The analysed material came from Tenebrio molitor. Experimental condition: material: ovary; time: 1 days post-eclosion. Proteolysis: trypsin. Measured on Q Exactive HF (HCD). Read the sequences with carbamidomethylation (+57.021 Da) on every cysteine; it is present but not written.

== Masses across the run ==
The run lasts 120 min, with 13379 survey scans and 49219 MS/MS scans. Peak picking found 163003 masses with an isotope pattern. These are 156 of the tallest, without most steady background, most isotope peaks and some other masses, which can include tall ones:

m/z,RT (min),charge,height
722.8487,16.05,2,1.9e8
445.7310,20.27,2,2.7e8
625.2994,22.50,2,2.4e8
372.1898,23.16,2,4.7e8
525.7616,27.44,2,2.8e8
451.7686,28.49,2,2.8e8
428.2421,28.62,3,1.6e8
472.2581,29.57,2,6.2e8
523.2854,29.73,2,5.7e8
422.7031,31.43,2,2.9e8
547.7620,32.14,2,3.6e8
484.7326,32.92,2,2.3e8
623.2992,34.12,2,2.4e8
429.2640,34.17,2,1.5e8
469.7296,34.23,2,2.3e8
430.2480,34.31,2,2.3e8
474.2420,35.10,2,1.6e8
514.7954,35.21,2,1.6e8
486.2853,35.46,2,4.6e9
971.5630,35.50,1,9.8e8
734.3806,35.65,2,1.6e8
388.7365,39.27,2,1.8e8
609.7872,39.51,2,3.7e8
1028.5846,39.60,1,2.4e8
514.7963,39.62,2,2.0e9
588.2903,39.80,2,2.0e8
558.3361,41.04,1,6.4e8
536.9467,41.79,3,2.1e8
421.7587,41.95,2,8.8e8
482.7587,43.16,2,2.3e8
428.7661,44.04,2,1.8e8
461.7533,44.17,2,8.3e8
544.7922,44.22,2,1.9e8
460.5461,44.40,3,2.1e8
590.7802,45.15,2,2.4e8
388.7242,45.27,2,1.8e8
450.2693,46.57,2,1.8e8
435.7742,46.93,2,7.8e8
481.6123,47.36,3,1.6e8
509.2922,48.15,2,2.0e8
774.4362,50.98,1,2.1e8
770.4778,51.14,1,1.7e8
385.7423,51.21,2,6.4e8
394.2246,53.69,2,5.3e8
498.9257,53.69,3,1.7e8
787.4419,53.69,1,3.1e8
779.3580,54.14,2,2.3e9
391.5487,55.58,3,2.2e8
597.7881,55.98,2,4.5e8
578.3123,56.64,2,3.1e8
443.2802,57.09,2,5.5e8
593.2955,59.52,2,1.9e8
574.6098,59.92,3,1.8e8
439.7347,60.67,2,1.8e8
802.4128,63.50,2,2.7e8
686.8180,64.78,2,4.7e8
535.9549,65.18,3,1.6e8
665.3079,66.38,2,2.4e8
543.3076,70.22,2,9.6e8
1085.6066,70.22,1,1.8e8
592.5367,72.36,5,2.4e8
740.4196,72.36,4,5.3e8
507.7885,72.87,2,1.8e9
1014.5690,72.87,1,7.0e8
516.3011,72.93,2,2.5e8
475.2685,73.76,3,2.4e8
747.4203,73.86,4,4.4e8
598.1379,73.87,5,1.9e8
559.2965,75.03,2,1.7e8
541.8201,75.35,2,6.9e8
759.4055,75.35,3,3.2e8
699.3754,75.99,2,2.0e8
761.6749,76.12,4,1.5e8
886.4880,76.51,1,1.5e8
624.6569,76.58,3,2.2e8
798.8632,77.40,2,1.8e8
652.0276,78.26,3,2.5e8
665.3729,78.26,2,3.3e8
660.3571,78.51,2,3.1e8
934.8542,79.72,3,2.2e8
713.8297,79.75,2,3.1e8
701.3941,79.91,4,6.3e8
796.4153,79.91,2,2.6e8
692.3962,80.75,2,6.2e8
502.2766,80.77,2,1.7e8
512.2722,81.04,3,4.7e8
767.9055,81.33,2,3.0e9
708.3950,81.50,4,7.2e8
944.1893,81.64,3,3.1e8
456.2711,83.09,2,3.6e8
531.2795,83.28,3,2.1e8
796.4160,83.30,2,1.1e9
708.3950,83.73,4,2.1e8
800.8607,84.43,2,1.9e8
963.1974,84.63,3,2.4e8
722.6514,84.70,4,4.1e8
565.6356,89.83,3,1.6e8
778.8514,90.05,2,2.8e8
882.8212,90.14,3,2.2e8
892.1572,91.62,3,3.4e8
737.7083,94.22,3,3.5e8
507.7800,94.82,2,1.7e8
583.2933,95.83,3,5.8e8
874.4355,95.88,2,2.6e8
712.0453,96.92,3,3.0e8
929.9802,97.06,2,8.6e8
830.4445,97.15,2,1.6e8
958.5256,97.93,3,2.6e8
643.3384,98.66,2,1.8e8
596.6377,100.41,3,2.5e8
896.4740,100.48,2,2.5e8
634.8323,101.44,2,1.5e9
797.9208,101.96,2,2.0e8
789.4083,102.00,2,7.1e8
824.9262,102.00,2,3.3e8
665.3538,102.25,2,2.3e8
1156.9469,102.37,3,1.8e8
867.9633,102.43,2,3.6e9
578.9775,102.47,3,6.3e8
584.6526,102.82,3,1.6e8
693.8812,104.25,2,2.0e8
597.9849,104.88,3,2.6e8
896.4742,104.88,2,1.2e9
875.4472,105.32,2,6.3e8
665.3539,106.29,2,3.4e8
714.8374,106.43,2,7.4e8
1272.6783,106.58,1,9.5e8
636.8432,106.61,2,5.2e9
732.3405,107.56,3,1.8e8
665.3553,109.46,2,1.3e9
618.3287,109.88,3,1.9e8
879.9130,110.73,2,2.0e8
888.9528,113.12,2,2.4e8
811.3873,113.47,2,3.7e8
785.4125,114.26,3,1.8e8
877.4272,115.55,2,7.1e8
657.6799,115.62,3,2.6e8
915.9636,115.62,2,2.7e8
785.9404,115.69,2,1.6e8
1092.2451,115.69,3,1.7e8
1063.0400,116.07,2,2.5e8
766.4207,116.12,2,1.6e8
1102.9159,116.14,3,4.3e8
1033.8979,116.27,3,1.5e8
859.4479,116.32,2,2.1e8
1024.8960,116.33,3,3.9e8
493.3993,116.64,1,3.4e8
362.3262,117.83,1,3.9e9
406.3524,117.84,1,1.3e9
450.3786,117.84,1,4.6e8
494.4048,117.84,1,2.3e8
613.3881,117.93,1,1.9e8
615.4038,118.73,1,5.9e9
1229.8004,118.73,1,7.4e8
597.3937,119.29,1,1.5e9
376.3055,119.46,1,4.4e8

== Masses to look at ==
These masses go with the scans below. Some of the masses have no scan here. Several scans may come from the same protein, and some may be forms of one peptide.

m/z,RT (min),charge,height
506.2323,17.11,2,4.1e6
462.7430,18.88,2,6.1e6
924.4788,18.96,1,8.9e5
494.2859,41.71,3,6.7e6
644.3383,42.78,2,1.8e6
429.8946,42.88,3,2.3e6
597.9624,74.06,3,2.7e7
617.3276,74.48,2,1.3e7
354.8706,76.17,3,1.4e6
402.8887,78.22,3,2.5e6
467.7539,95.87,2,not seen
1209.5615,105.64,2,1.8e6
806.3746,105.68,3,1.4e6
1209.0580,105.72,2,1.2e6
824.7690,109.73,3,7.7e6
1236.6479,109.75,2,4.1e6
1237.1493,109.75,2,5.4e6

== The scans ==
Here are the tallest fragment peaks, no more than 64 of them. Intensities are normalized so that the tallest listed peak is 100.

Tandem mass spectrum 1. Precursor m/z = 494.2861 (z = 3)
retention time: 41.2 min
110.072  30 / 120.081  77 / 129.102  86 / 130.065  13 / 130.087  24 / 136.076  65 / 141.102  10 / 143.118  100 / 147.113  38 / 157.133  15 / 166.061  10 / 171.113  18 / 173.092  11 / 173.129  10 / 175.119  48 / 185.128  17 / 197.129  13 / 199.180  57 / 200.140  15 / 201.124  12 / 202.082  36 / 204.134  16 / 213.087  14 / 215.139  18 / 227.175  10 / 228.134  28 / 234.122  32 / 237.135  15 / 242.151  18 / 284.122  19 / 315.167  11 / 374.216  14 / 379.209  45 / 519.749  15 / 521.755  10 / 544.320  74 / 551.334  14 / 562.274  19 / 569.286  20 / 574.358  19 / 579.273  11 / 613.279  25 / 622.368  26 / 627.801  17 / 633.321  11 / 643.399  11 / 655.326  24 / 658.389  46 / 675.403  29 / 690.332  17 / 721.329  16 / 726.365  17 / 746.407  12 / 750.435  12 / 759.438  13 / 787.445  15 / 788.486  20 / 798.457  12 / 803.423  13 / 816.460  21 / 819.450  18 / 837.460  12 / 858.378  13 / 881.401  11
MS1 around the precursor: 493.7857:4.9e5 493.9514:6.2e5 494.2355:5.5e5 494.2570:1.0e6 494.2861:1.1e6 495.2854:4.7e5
Suggested sequence: TRPPVAAGSVGLAQR isolated at M+1
How sure: 99%
Alternatives: nothing close
Source protein: Medium-chain specific acyl-CoA dehydrogenase, mitochondrial (GEV33_010775, A0A8J6L9G6)
Peaks accounted for:
mz,ion
175.119,y1
374.216,y3
544.320,y5
643.399,y6
787.445,y8
551.334,b5
622.368,b6
750.435,b8
837.460,b9
675.403,b7-18
819.450,b9-18

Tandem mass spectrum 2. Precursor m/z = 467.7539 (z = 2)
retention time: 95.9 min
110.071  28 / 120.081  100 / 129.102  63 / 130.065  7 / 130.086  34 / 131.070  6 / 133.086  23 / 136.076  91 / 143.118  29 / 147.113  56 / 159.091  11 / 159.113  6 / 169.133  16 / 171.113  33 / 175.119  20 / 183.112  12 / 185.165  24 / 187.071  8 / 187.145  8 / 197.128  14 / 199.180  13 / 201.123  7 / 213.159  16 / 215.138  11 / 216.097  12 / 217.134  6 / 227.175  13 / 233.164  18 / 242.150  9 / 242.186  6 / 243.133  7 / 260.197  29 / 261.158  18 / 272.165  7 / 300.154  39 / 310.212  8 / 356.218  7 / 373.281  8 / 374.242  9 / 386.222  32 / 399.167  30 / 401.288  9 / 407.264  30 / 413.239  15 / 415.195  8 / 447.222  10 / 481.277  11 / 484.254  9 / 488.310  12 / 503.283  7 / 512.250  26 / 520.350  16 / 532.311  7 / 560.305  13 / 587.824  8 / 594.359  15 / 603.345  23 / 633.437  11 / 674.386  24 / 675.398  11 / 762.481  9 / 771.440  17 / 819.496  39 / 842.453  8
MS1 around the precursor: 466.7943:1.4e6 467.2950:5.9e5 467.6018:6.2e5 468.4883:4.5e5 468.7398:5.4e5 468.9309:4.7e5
Suggested sequence: YPWDIIK
How sure: 99%
Alternatives: nothing close
Source protein: Medium-chain specific acyl-CoA dehydrogenase, mitochondrial (GEV33_010775, A0A8J6L9G6)
Peaks accounted for:
mz,ion
147.113,y1
260.197,y2
373.281,y3
488.310,y4
674.386,y5
771.440,y6
386.222,y6^2
129.102,y1-18
130.086,y1-17
242.186,y2-18
399.167,PWD internal
415.195,WDI internal
512.250,PWDI internal
136.076,imm. Y
159.091,imm. W

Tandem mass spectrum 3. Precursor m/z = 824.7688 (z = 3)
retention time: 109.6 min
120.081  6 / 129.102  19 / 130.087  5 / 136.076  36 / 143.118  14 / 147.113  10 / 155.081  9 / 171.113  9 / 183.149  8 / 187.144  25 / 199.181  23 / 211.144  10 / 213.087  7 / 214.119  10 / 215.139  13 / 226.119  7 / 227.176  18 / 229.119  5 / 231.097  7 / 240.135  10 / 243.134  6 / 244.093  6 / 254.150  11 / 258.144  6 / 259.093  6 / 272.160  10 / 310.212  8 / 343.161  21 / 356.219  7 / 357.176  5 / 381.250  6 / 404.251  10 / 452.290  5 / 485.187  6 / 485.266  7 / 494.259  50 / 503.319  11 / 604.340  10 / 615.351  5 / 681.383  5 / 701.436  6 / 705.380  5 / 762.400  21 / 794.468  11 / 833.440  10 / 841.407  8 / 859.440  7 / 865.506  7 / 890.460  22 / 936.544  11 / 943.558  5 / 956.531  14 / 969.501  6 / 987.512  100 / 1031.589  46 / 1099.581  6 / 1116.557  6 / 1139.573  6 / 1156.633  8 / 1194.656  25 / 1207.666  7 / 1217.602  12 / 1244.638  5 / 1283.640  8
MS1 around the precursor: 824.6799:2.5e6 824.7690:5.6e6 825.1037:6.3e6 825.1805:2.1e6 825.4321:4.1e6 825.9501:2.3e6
Suggested sequence: LLEEPLVAAYGVTEPGAGSDVSGIK
How sure: 99%
Alternatives: nothing close
Source protein: Medium-chain specific acyl-CoA dehydrogenase, mitochondrial (GEV33_010775, A0A8J6L9G6)
Peaks accounted for:
mz,ion
147.113,y1
404.251,y4
503.319,y5
705.380,y7
762.400,y8
833.440,y9
890.460,y10
987.512,y11
494.259,y11^2
1116.557,y12
1217.602,y13
227.176,b2
356.219,b3
485.266,b4
794.468,b7
865.506,b8
936.544,b9
1156.633,b11
129.102,y1-18
130.087,y1-17
969.501,y11-18
199.181,a2
143.118,VA-28 internal
155.081,PG internal
171.113,VA internal
183.149,PL-28 internal
211.144,PL internal
213.087,TE-18 internal
215.139,LE-28 internal
226.119,PGA internal
231.097,TE internal
240.135,GVT-18 internal
243.134,LE internal
258.144,GVT internal
259.093,EE internal
310.212,PLV internal
381.250,PLVA internal
452.290,PLVAA internal
615.351,PLVAAY internal
136.076,imm. Y

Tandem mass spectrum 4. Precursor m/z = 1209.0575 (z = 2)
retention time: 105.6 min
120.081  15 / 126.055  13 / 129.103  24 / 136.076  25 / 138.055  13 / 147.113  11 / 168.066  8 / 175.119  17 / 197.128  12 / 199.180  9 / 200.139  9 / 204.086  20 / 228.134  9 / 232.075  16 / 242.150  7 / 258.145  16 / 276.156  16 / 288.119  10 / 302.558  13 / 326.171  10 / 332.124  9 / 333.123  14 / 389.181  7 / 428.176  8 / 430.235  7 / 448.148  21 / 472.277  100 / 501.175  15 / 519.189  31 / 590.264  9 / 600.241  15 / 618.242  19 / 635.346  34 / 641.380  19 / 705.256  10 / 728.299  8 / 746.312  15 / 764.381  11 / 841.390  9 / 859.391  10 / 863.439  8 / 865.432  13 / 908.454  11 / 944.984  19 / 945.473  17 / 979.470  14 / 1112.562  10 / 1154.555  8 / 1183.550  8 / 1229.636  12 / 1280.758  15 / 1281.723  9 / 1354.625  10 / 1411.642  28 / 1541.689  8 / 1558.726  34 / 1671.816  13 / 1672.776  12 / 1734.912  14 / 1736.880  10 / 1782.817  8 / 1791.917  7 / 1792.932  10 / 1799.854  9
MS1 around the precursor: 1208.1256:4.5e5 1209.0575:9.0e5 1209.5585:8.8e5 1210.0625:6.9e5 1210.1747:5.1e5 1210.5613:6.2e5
Suggested sequence: CATDAVQIFGGNGFNTEYPVEK
How sure: 99%
Alternatives: nothing close
Source protein: Medium-chain specific acyl-CoA dehydrogenase, mitochondrial (GEV33_010775, A0A8J6L9G6)
Peaks accounted for:
mz,ion
147.113,y1
276.156,y2
472.277,y4
635.346,y5
764.381,y6
865.432,y7
979.470,y8
1183.550,y10
1354.625,y12
1411.642,y13
1558.726,y14
1671.816,y15
1799.854,y16
232.075,b2
333.123,b3
448.148,b4
519.189,b5
746.312,b7
859.391,b8
129.103,y1-18
258.145,y2-18
1541.689,y14-17
1782.817,y16-17
501.175,b5-18
600.241,b6-18
728.299,b7-18
841.390,b8-18
197.128,PV internal
200.139,VQ-28 internal
228.134,VQ internal
242.150,QI internal
288.119,ATD internal
326.171,PVE internal
120.081,imm. F
136.076,imm. Y

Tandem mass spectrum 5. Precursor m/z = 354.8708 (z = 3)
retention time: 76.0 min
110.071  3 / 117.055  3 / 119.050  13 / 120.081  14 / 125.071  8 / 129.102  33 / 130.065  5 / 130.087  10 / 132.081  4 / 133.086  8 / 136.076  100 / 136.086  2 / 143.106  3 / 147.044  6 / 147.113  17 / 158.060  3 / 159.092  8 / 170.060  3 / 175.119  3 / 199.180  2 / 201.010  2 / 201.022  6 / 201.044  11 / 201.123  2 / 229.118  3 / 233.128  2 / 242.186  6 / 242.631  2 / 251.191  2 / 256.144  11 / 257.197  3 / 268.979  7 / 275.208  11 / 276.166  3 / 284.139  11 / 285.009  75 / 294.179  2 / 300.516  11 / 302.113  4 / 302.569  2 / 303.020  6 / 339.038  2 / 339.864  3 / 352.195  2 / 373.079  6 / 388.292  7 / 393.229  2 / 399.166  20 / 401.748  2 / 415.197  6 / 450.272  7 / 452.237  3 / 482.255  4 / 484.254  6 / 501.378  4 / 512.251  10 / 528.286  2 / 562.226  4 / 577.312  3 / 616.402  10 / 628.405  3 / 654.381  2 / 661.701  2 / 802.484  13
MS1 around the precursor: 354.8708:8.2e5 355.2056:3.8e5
Against scan 2, the neutral mass is about 128.10 Da heavier. Shared peaks include scan 2's y1. Shifted by that mass, divided by the ion's charge: scan 2's y2 to 388.292 (y3 here), y3 to 501.378 (y4 here), y4 to 616.402 (y5 here), y5 to 802.484 (y6 here), y6^2 to 450.272 (y7^2 here).
Suggested sequence: YPWDIIKK
How sure: 99%
Alternatives: nothing close
Source protein: Medium-chain specific acyl-CoA dehydrogenase, mitochondrial (GEV33_010775, A0A8J6L9G6)
Peaks accounted for:
mz,ion
147.113,y1
275.208,y2
388.292,y3
501.378,y4
251.191,y4^2
616.402,y5
802.484,y6
401.748,y6^2
450.272,y7^2
300.516,y7^3
562.226,b4
129.102,y1-18
130.087,y1-17
257.197,y2-18
393.229,y6-17^2
233.128,a2
399.166,PWD internal
415.197,WDI internal
512.251,PWDI internal
528.286,WDII internal
136.076,imm. Y
159.092,imm. W

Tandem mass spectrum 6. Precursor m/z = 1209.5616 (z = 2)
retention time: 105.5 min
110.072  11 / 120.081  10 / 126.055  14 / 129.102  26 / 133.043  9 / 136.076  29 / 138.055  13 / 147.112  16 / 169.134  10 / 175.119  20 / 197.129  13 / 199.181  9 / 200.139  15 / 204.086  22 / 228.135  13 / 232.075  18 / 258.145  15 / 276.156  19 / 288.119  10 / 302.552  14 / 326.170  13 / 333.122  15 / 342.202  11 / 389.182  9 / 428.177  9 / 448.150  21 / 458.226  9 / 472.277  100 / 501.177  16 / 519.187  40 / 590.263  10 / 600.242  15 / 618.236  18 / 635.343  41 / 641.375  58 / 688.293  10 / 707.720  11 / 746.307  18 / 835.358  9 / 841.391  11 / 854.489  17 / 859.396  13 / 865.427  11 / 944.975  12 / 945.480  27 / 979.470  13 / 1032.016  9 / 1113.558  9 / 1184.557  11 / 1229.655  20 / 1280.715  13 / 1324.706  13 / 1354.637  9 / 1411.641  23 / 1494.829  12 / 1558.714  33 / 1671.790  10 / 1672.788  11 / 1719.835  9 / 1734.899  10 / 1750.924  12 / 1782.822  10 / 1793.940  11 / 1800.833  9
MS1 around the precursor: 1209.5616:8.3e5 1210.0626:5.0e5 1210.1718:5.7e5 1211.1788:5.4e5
Suggested sequence: CATDAVQIFGGNGFNTEYPVEK isolated at M+1
How sure: 99%
Alternatives: nothing close
Source protein: Medium-chain specific acyl-CoA dehydrogenase, mitochondrial (GEV33_010775, A0A8J6L9G6)
Peaks accounted for:
mz,ion
147.112,y1
276.156,y2
472.277,y4
635.343,y5
865.427,y7
979.470,y8
1354.637,y12
1411.641,y13
1558.714,y14
1671.790,y15
232.075,b2
333.122,b3
448.150,b4
519.187,b5
746.307,b7
859.396,b8
129.102,y1-18
258.145,y2-18
1782.822,y16-17
501.177,b5-18
600.242,b6-18
841.391,b8-18
133.043,a1
169.134,PV-28 internal
197.129,PV internal
200.139,VQ-28 internal
228.135,VQ internal
288.119,ATD internal
326.170,PVE internal
120.081,imm. F
136.076,imm. Y
1672.788,y15+i

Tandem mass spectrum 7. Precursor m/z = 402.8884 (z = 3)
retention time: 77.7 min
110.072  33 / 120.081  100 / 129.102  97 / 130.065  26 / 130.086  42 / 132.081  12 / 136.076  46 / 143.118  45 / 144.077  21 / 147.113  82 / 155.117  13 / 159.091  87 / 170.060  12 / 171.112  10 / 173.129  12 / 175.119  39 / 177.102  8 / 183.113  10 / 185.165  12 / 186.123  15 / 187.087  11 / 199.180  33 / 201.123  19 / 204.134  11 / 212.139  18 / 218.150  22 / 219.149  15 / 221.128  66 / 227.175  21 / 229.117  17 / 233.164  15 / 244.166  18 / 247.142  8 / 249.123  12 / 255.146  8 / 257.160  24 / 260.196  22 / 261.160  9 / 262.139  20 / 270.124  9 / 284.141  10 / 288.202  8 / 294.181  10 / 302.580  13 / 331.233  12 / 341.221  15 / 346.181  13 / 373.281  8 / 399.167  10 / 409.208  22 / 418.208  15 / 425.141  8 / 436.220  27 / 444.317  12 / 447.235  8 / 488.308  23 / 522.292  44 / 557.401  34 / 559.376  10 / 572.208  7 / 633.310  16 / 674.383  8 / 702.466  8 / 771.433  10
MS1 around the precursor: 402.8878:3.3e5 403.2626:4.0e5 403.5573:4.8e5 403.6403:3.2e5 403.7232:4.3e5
Against scan 2, this peptide measures about 272.15 Da heavier. The peaks in common include that scan's y1, y2, y3, y4, y5 and y6.
Suggested sequence: SGKYPWDIIK
How sure: 99%
Alternatives: nothing close
Source protein: Medium-chain specific acyl-CoA dehydrogenase, mitochondrial (GEV33_010775, A0A8J6L9G6)
Peaks accounted for:
mz,ion
147.113,y1
260.196,y2
373.281,y3
488.308,y4
674.383,y5
771.433,y6
436.220,b4
129.102,y1-18
130.086,y1-17
255.146,b3-18
418.208,b4-18
399.167,PWD internal
136.076,imm. Y
159.091,imm. W

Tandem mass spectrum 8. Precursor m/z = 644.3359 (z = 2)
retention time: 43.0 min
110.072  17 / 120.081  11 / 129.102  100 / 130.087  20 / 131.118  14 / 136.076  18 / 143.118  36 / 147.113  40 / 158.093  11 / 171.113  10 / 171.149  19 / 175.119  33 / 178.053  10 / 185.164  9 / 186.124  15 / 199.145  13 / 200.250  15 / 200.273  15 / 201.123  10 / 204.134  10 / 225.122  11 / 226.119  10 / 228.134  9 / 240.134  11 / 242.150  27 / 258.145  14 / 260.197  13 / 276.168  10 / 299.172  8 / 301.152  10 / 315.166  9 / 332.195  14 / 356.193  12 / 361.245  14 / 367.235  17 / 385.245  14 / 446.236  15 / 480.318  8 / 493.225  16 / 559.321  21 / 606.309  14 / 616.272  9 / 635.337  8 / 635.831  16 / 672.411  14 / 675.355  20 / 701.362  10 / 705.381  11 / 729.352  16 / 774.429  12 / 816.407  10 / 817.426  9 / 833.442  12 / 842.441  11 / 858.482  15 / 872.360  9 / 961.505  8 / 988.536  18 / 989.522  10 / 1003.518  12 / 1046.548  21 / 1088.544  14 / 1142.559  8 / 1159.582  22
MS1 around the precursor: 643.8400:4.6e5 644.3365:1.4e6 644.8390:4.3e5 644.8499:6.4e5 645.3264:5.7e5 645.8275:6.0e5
Suggested sequence: KGDEWILNGQK
How sure: 99%
Alternatives: nothing close
Source protein: Medium-chain specific acyl-CoA dehydrogenase, mitochondrial (GEV33_010775, A0A8J6L9G6)
Peaks accounted for:
mz,ion
147.113,y1
332.195,y3
446.236,y4
559.321,y5
672.411,y6
858.482,y7
1159.582,y10
186.124,b2
301.152,b3
616.272,b5
729.352,b6
842.441,b7
129.102,y1-18
130.087,y1-17
258.145,y2-17
315.166,y3-17
1142.559,y10-17
701.362,a6
635.337,prec-18^2
635.831,prec-17^2
Apparently also in the isolation window: LQNVQVISSDGK, 2+, precursor 644.35. Ions: y2 204.134, b2 242.150, b3 356.193, y5 493.225, y6 606.309, y7 705.381, y8 833.442, y10 1046.548

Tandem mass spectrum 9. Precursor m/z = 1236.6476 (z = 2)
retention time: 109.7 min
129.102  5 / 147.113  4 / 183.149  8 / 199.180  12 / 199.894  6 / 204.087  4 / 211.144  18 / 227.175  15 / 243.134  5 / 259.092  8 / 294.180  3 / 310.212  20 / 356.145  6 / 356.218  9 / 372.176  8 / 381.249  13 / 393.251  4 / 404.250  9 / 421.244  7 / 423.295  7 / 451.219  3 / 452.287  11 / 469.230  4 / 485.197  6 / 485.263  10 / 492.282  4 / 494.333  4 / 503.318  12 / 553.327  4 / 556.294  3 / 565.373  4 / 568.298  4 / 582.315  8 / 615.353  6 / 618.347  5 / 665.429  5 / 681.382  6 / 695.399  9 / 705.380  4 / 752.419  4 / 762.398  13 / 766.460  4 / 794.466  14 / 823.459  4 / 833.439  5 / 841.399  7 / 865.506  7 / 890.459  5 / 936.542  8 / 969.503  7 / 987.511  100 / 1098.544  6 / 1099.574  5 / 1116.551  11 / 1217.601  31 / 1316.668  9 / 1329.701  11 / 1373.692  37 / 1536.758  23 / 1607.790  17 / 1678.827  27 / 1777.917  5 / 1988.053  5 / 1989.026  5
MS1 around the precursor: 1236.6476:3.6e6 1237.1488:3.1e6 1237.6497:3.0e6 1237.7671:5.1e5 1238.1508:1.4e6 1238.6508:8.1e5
Same neutral mass as scan 3, at another charge and at about the same time. Shared peaks include that scan's y5, y7, y8, y9, y10, y11, y12 and y13.
Suggested sequence: LLEEPLVAAYGVTEPGAGSDVSGIK
How sure: 99%
Alternatives: nothing close
Source protein: Medium-chain specific acyl-CoA dehydrogenase, mitochondrial (GEV33_010775, A0A8J6L9G6)
Peaks accounted for:
mz,ion
147.113,y1
404.250,y4
503.318,y5
618.347,y6
705.380,y7
762.398,y8
833.439,y9
890.459,y10
987.511,y11
1116.551,y12
1217.601,y13
1316.668,y14
1373.692,y15
1536.758,y16
1607.790,y17
1678.827,y18
1777.917,y19
1988.053,y21
227.175,b2
356.218,b3
485.263,b4
582.315,b5
695.399,b6
794.466,b7
865.506,b8
936.542,b9
129.102,y1-18
969.503,y11-18
1098.544,y12-18
199.180,a2
183.149,PL-28 internal
211.144,PL internal
243.134,LE internal
259.092,EE internal
310.212,PLV internal
356.145,EEP internal
372.176,LEE internal
381.249,PLVA internal
452.287,PLVAA internal
469.230,LEEP internal
485.197,PGAGSD internal
615.353,PLVAAY internal

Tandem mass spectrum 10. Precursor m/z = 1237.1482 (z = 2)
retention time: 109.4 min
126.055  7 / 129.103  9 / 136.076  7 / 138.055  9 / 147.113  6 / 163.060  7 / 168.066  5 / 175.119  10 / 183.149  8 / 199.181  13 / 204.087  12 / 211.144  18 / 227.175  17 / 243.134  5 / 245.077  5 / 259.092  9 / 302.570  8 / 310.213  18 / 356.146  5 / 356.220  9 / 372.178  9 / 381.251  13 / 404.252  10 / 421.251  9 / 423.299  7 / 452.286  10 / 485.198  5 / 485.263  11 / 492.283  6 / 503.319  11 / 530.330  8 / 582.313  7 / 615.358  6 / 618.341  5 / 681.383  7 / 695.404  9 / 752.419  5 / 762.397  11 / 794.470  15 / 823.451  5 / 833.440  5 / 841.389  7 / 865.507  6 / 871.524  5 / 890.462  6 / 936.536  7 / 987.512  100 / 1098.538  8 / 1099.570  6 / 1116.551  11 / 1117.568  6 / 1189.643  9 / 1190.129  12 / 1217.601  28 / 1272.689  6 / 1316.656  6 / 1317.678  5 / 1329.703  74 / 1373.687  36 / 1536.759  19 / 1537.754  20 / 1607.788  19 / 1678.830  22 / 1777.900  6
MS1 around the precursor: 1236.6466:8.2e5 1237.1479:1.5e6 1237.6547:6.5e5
Suggested sequence: LLEEPLVAAYGVTEPGAGSDVSGIK isolated at M+1
How sure: 99%
Alternatives: nothing close
Source protein: Medium-chain specific acyl-CoA dehydrogenase, mitochondrial (GEV33_010775, A0A8J6L9G6)
Peaks accounted for:
mz,ion
147.113,y1
404.252,y4
503.319,y5
618.341,y6
762.397,y8
833.440,y9
890.462,y10
987.512,y11
1116.551,y12
1217.601,y13
1316.656,y14
1373.687,y15
1536.759,y16
1607.788,y17
1678.830,y18
1777.900,y19
227.175,b2
356.220,b3
485.263,b4
582.313,b5
695.404,b6
794.470,b7
865.507,b8
936.536,b9
129.103,y1-18
1098.538,y12-18
199.181,a2
183.149,PL-28 internal
211.144,PL internal
243.134,LE internal
259.092,EE internal
310.213,PLV internal
356.146,EEP internal
372.178,LEE internal
381.251,PLVA internal
452.286,PLVAA internal
485.198,PGAGSD internal
136.076,imm. Y
1537.754,y16+i

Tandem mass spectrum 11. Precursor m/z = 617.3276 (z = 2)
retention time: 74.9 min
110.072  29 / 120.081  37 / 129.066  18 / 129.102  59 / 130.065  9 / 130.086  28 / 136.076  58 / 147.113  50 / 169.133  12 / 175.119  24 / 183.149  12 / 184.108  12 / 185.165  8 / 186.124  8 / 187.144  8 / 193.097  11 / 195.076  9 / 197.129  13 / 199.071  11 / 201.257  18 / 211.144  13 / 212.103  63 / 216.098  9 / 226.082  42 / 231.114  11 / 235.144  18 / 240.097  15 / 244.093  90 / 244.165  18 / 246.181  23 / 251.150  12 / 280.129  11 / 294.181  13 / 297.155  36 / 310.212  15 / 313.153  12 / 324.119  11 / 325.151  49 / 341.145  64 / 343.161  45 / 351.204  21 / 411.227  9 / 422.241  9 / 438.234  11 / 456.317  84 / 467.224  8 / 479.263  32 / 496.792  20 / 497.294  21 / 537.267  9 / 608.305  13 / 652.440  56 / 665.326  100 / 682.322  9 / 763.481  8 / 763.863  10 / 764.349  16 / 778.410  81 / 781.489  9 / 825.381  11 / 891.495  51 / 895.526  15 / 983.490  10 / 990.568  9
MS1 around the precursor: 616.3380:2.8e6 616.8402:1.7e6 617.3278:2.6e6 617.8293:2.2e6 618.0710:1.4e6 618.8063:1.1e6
Suggested sequence: ENVLLGEGAGFK
How sure: 99%
Alternatives: nothing close
Source protein: Medium-chain specific acyl-CoA dehydrogenase, mitochondrial (GEV33_010775, A0A8J6L9G6)
Peaks accounted for:
mz,ion
147.113,y1
294.181,y2
351.204,y3
422.241,y4
479.263,y5
608.305,y6
665.326,y7
778.410,y8
891.495,y9
990.568,y10
244.093,b2
343.161,b3
129.102,y1-18
130.086,y1-17
226.082,b2-18
325.151,b3-18
438.234,b4-18
216.098,a2
129.066,GA internal
120.081,imm. F

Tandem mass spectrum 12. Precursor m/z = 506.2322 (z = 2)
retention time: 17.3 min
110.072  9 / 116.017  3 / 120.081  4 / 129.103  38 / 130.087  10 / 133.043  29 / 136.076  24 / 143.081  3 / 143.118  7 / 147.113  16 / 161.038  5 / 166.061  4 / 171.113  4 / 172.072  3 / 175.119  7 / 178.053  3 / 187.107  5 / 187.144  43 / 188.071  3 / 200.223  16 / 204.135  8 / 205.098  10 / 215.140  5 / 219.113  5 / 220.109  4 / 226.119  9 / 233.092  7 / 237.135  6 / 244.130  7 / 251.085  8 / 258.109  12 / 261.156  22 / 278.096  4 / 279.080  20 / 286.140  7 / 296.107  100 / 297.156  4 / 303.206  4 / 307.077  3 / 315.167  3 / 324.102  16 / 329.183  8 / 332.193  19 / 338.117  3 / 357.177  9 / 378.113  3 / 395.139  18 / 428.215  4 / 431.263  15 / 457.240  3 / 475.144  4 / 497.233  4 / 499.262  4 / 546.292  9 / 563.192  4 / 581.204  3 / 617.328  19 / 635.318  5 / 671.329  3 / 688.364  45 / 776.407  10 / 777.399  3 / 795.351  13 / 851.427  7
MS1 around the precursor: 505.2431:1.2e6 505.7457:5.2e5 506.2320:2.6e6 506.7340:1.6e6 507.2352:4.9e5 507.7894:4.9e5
Suggested sequence: CYAADVANK
How sure: 99%
Alternatives: nothing close
Source protein: Medium-chain specific acyl-CoA dehydrogenase, mitochondrial (GEV33_010775, A0A8J6L9G6)
Peaks accounted for:
mz,ion
147.113,y1
261.156,y2
332.193,y3
431.263,y4
546.292,y5
617.328,y6
688.364,y7
851.427,y8
324.102,b2
395.139,b3
581.204,b5
129.103,y1-18
130.087,y1-17
244.130,y2-17
315.167,y3-17
563.192,b5-18
133.043,a1
296.107,a2
143.081,AA internal
143.118,VA-28 internal
171.113,VA internal
258.109,AAD internal
286.140,ADV internal
357.177,AADV internal
136.076,imm. Y

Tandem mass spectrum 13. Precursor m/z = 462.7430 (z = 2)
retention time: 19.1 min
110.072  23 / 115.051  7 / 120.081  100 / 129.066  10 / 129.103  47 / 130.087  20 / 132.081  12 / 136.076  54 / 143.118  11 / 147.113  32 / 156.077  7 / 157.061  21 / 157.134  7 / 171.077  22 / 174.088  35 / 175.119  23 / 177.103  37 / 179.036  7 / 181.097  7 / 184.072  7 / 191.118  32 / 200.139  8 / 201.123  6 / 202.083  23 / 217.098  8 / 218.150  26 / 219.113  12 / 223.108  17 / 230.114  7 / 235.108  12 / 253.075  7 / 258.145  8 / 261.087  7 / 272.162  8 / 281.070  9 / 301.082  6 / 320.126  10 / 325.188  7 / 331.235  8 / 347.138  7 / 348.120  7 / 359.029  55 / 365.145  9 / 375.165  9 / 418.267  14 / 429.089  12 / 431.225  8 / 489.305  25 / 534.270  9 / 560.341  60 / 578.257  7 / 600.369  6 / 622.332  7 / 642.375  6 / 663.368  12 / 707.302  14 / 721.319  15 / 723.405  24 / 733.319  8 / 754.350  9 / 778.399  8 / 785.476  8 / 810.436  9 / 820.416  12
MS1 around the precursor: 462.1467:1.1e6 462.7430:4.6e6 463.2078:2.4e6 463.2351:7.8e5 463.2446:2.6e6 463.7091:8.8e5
Suggested sequence: NSYAASIAK
How sure: 99%
Alternatives: nothing close
Source protein: Medium-chain specific acyl-CoA dehydrogenase, mitochondrial (GEV33_010775, A0A8J6L9G6)
Peaks accounted for:
mz,ion
147.113,y1
218.150,y2
331.235,y3
418.267,y4
489.305,y5
560.341,y6
723.405,y7
810.436,y8
202.083,b2
365.145,b3
129.103,y1-18
130.087,y1-17
200.139,y2-18
201.123,y2-17
272.162,y6-17^2
184.072,b2-18
347.138,b3-18
348.120,b3-17
174.088,a2
230.114,AAS internal
136.076,imm. Y

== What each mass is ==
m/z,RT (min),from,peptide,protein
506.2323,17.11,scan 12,CYAADVANK,"Medium-chain specific acyl-CoA dehydrogenase, mitochondrial (A0A8J6L9G6)"
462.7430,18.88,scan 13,NSYAASIAK,"Medium-chain specific acyl-CoA dehydrogenase, mitochondrial (A0A8J6L9G6)"
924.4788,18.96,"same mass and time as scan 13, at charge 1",NSYAASIAK,"Medium-chain specific acyl-CoA dehydrogenase, mitochondrial (A0A8J6L9G6)"
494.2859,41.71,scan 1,TRPPVAAGSVGLAQR isolated at M+1,"Medium-chain specific acyl-CoA dehydrogenase, mitochondrial (A0A8J6L9G6)"
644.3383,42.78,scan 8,KGDEWILNGQK,"Medium-chain specific acyl-CoA dehydrogenase, mitochondrial (A0A8J6L9G6)"
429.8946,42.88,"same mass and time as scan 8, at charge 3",KGDEWILNGQK,"Medium-chain specific acyl-CoA dehydrogenase, mitochondrial (A0A8J6L9G6)"
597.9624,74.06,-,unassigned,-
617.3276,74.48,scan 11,ENVLLGEGAGFK,"Medium-chain specific acyl-CoA dehydrogenase, mitochondrial (A0A8J6L9G6)"
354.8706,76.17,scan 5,YPWDIIKK,"Medium-chain specific acyl-CoA dehydrogenase, mitochondrial (A0A8J6L9G6)"
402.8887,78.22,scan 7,SGKYPWDIIK,"Medium-chain specific acyl-CoA dehydrogenase, mitochondrial (A0A8J6L9G6)"
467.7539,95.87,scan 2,YPWDIIK,"Medium-chain specific acyl-CoA dehydrogenase, mitochondrial (A0A8J6L9G6)"
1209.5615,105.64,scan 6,CATDAVQIFGGNGFNTEYPVEK isolated at M+1,"Medium-chain specific acyl-CoA dehydrogenase, mitochondrial (A0A8J6L9G6)"
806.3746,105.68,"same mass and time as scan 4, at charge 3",CATDAVQIFGGNGFNTEYPVEK,"Medium-chain specific acyl-CoA dehydrogenase, mitochondrial (A0A8J6L9G6)"
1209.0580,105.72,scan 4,CATDAVQIFGGNGFNTEYPVEK,"Medium-chain specific acyl-CoA dehydrogenase, mitochondrial (A0A8J6L9G6)"
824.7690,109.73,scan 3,LLEEPLVAAYGVTEPGAGSDVSGIK,"Medium-chain specific acyl-CoA dehydrogenase, mitochondrial (A0A8J6L9G6)"
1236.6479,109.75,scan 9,LLEEPLVAAYGVTEPGAGSDVSGIK,"Medium-chain specific acyl-CoA dehydrogenase, mitochondrial (A0A8J6L9G6)"
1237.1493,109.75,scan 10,LLEEPLVAAYGVTEPGAGSDVSGIK isolated at M+1,"Medium-chain specific acyl-CoA dehydrogenase, mitochondrial (A0A8J6L9G6)"

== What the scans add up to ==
- Scans 1, 2, 3, 4, 5, 6, 7, 8, 9, 10, 11, 12 and 13: 10 peptides of Medium-chain specific acyl-CoA dehydrogenase, mitochondrial (GEV33_010775, A0A8J6L9G6). These scans cover residues 64-74, 143-167, 173-183, 254-265, 274-288 and 344-383 of its 417 residues.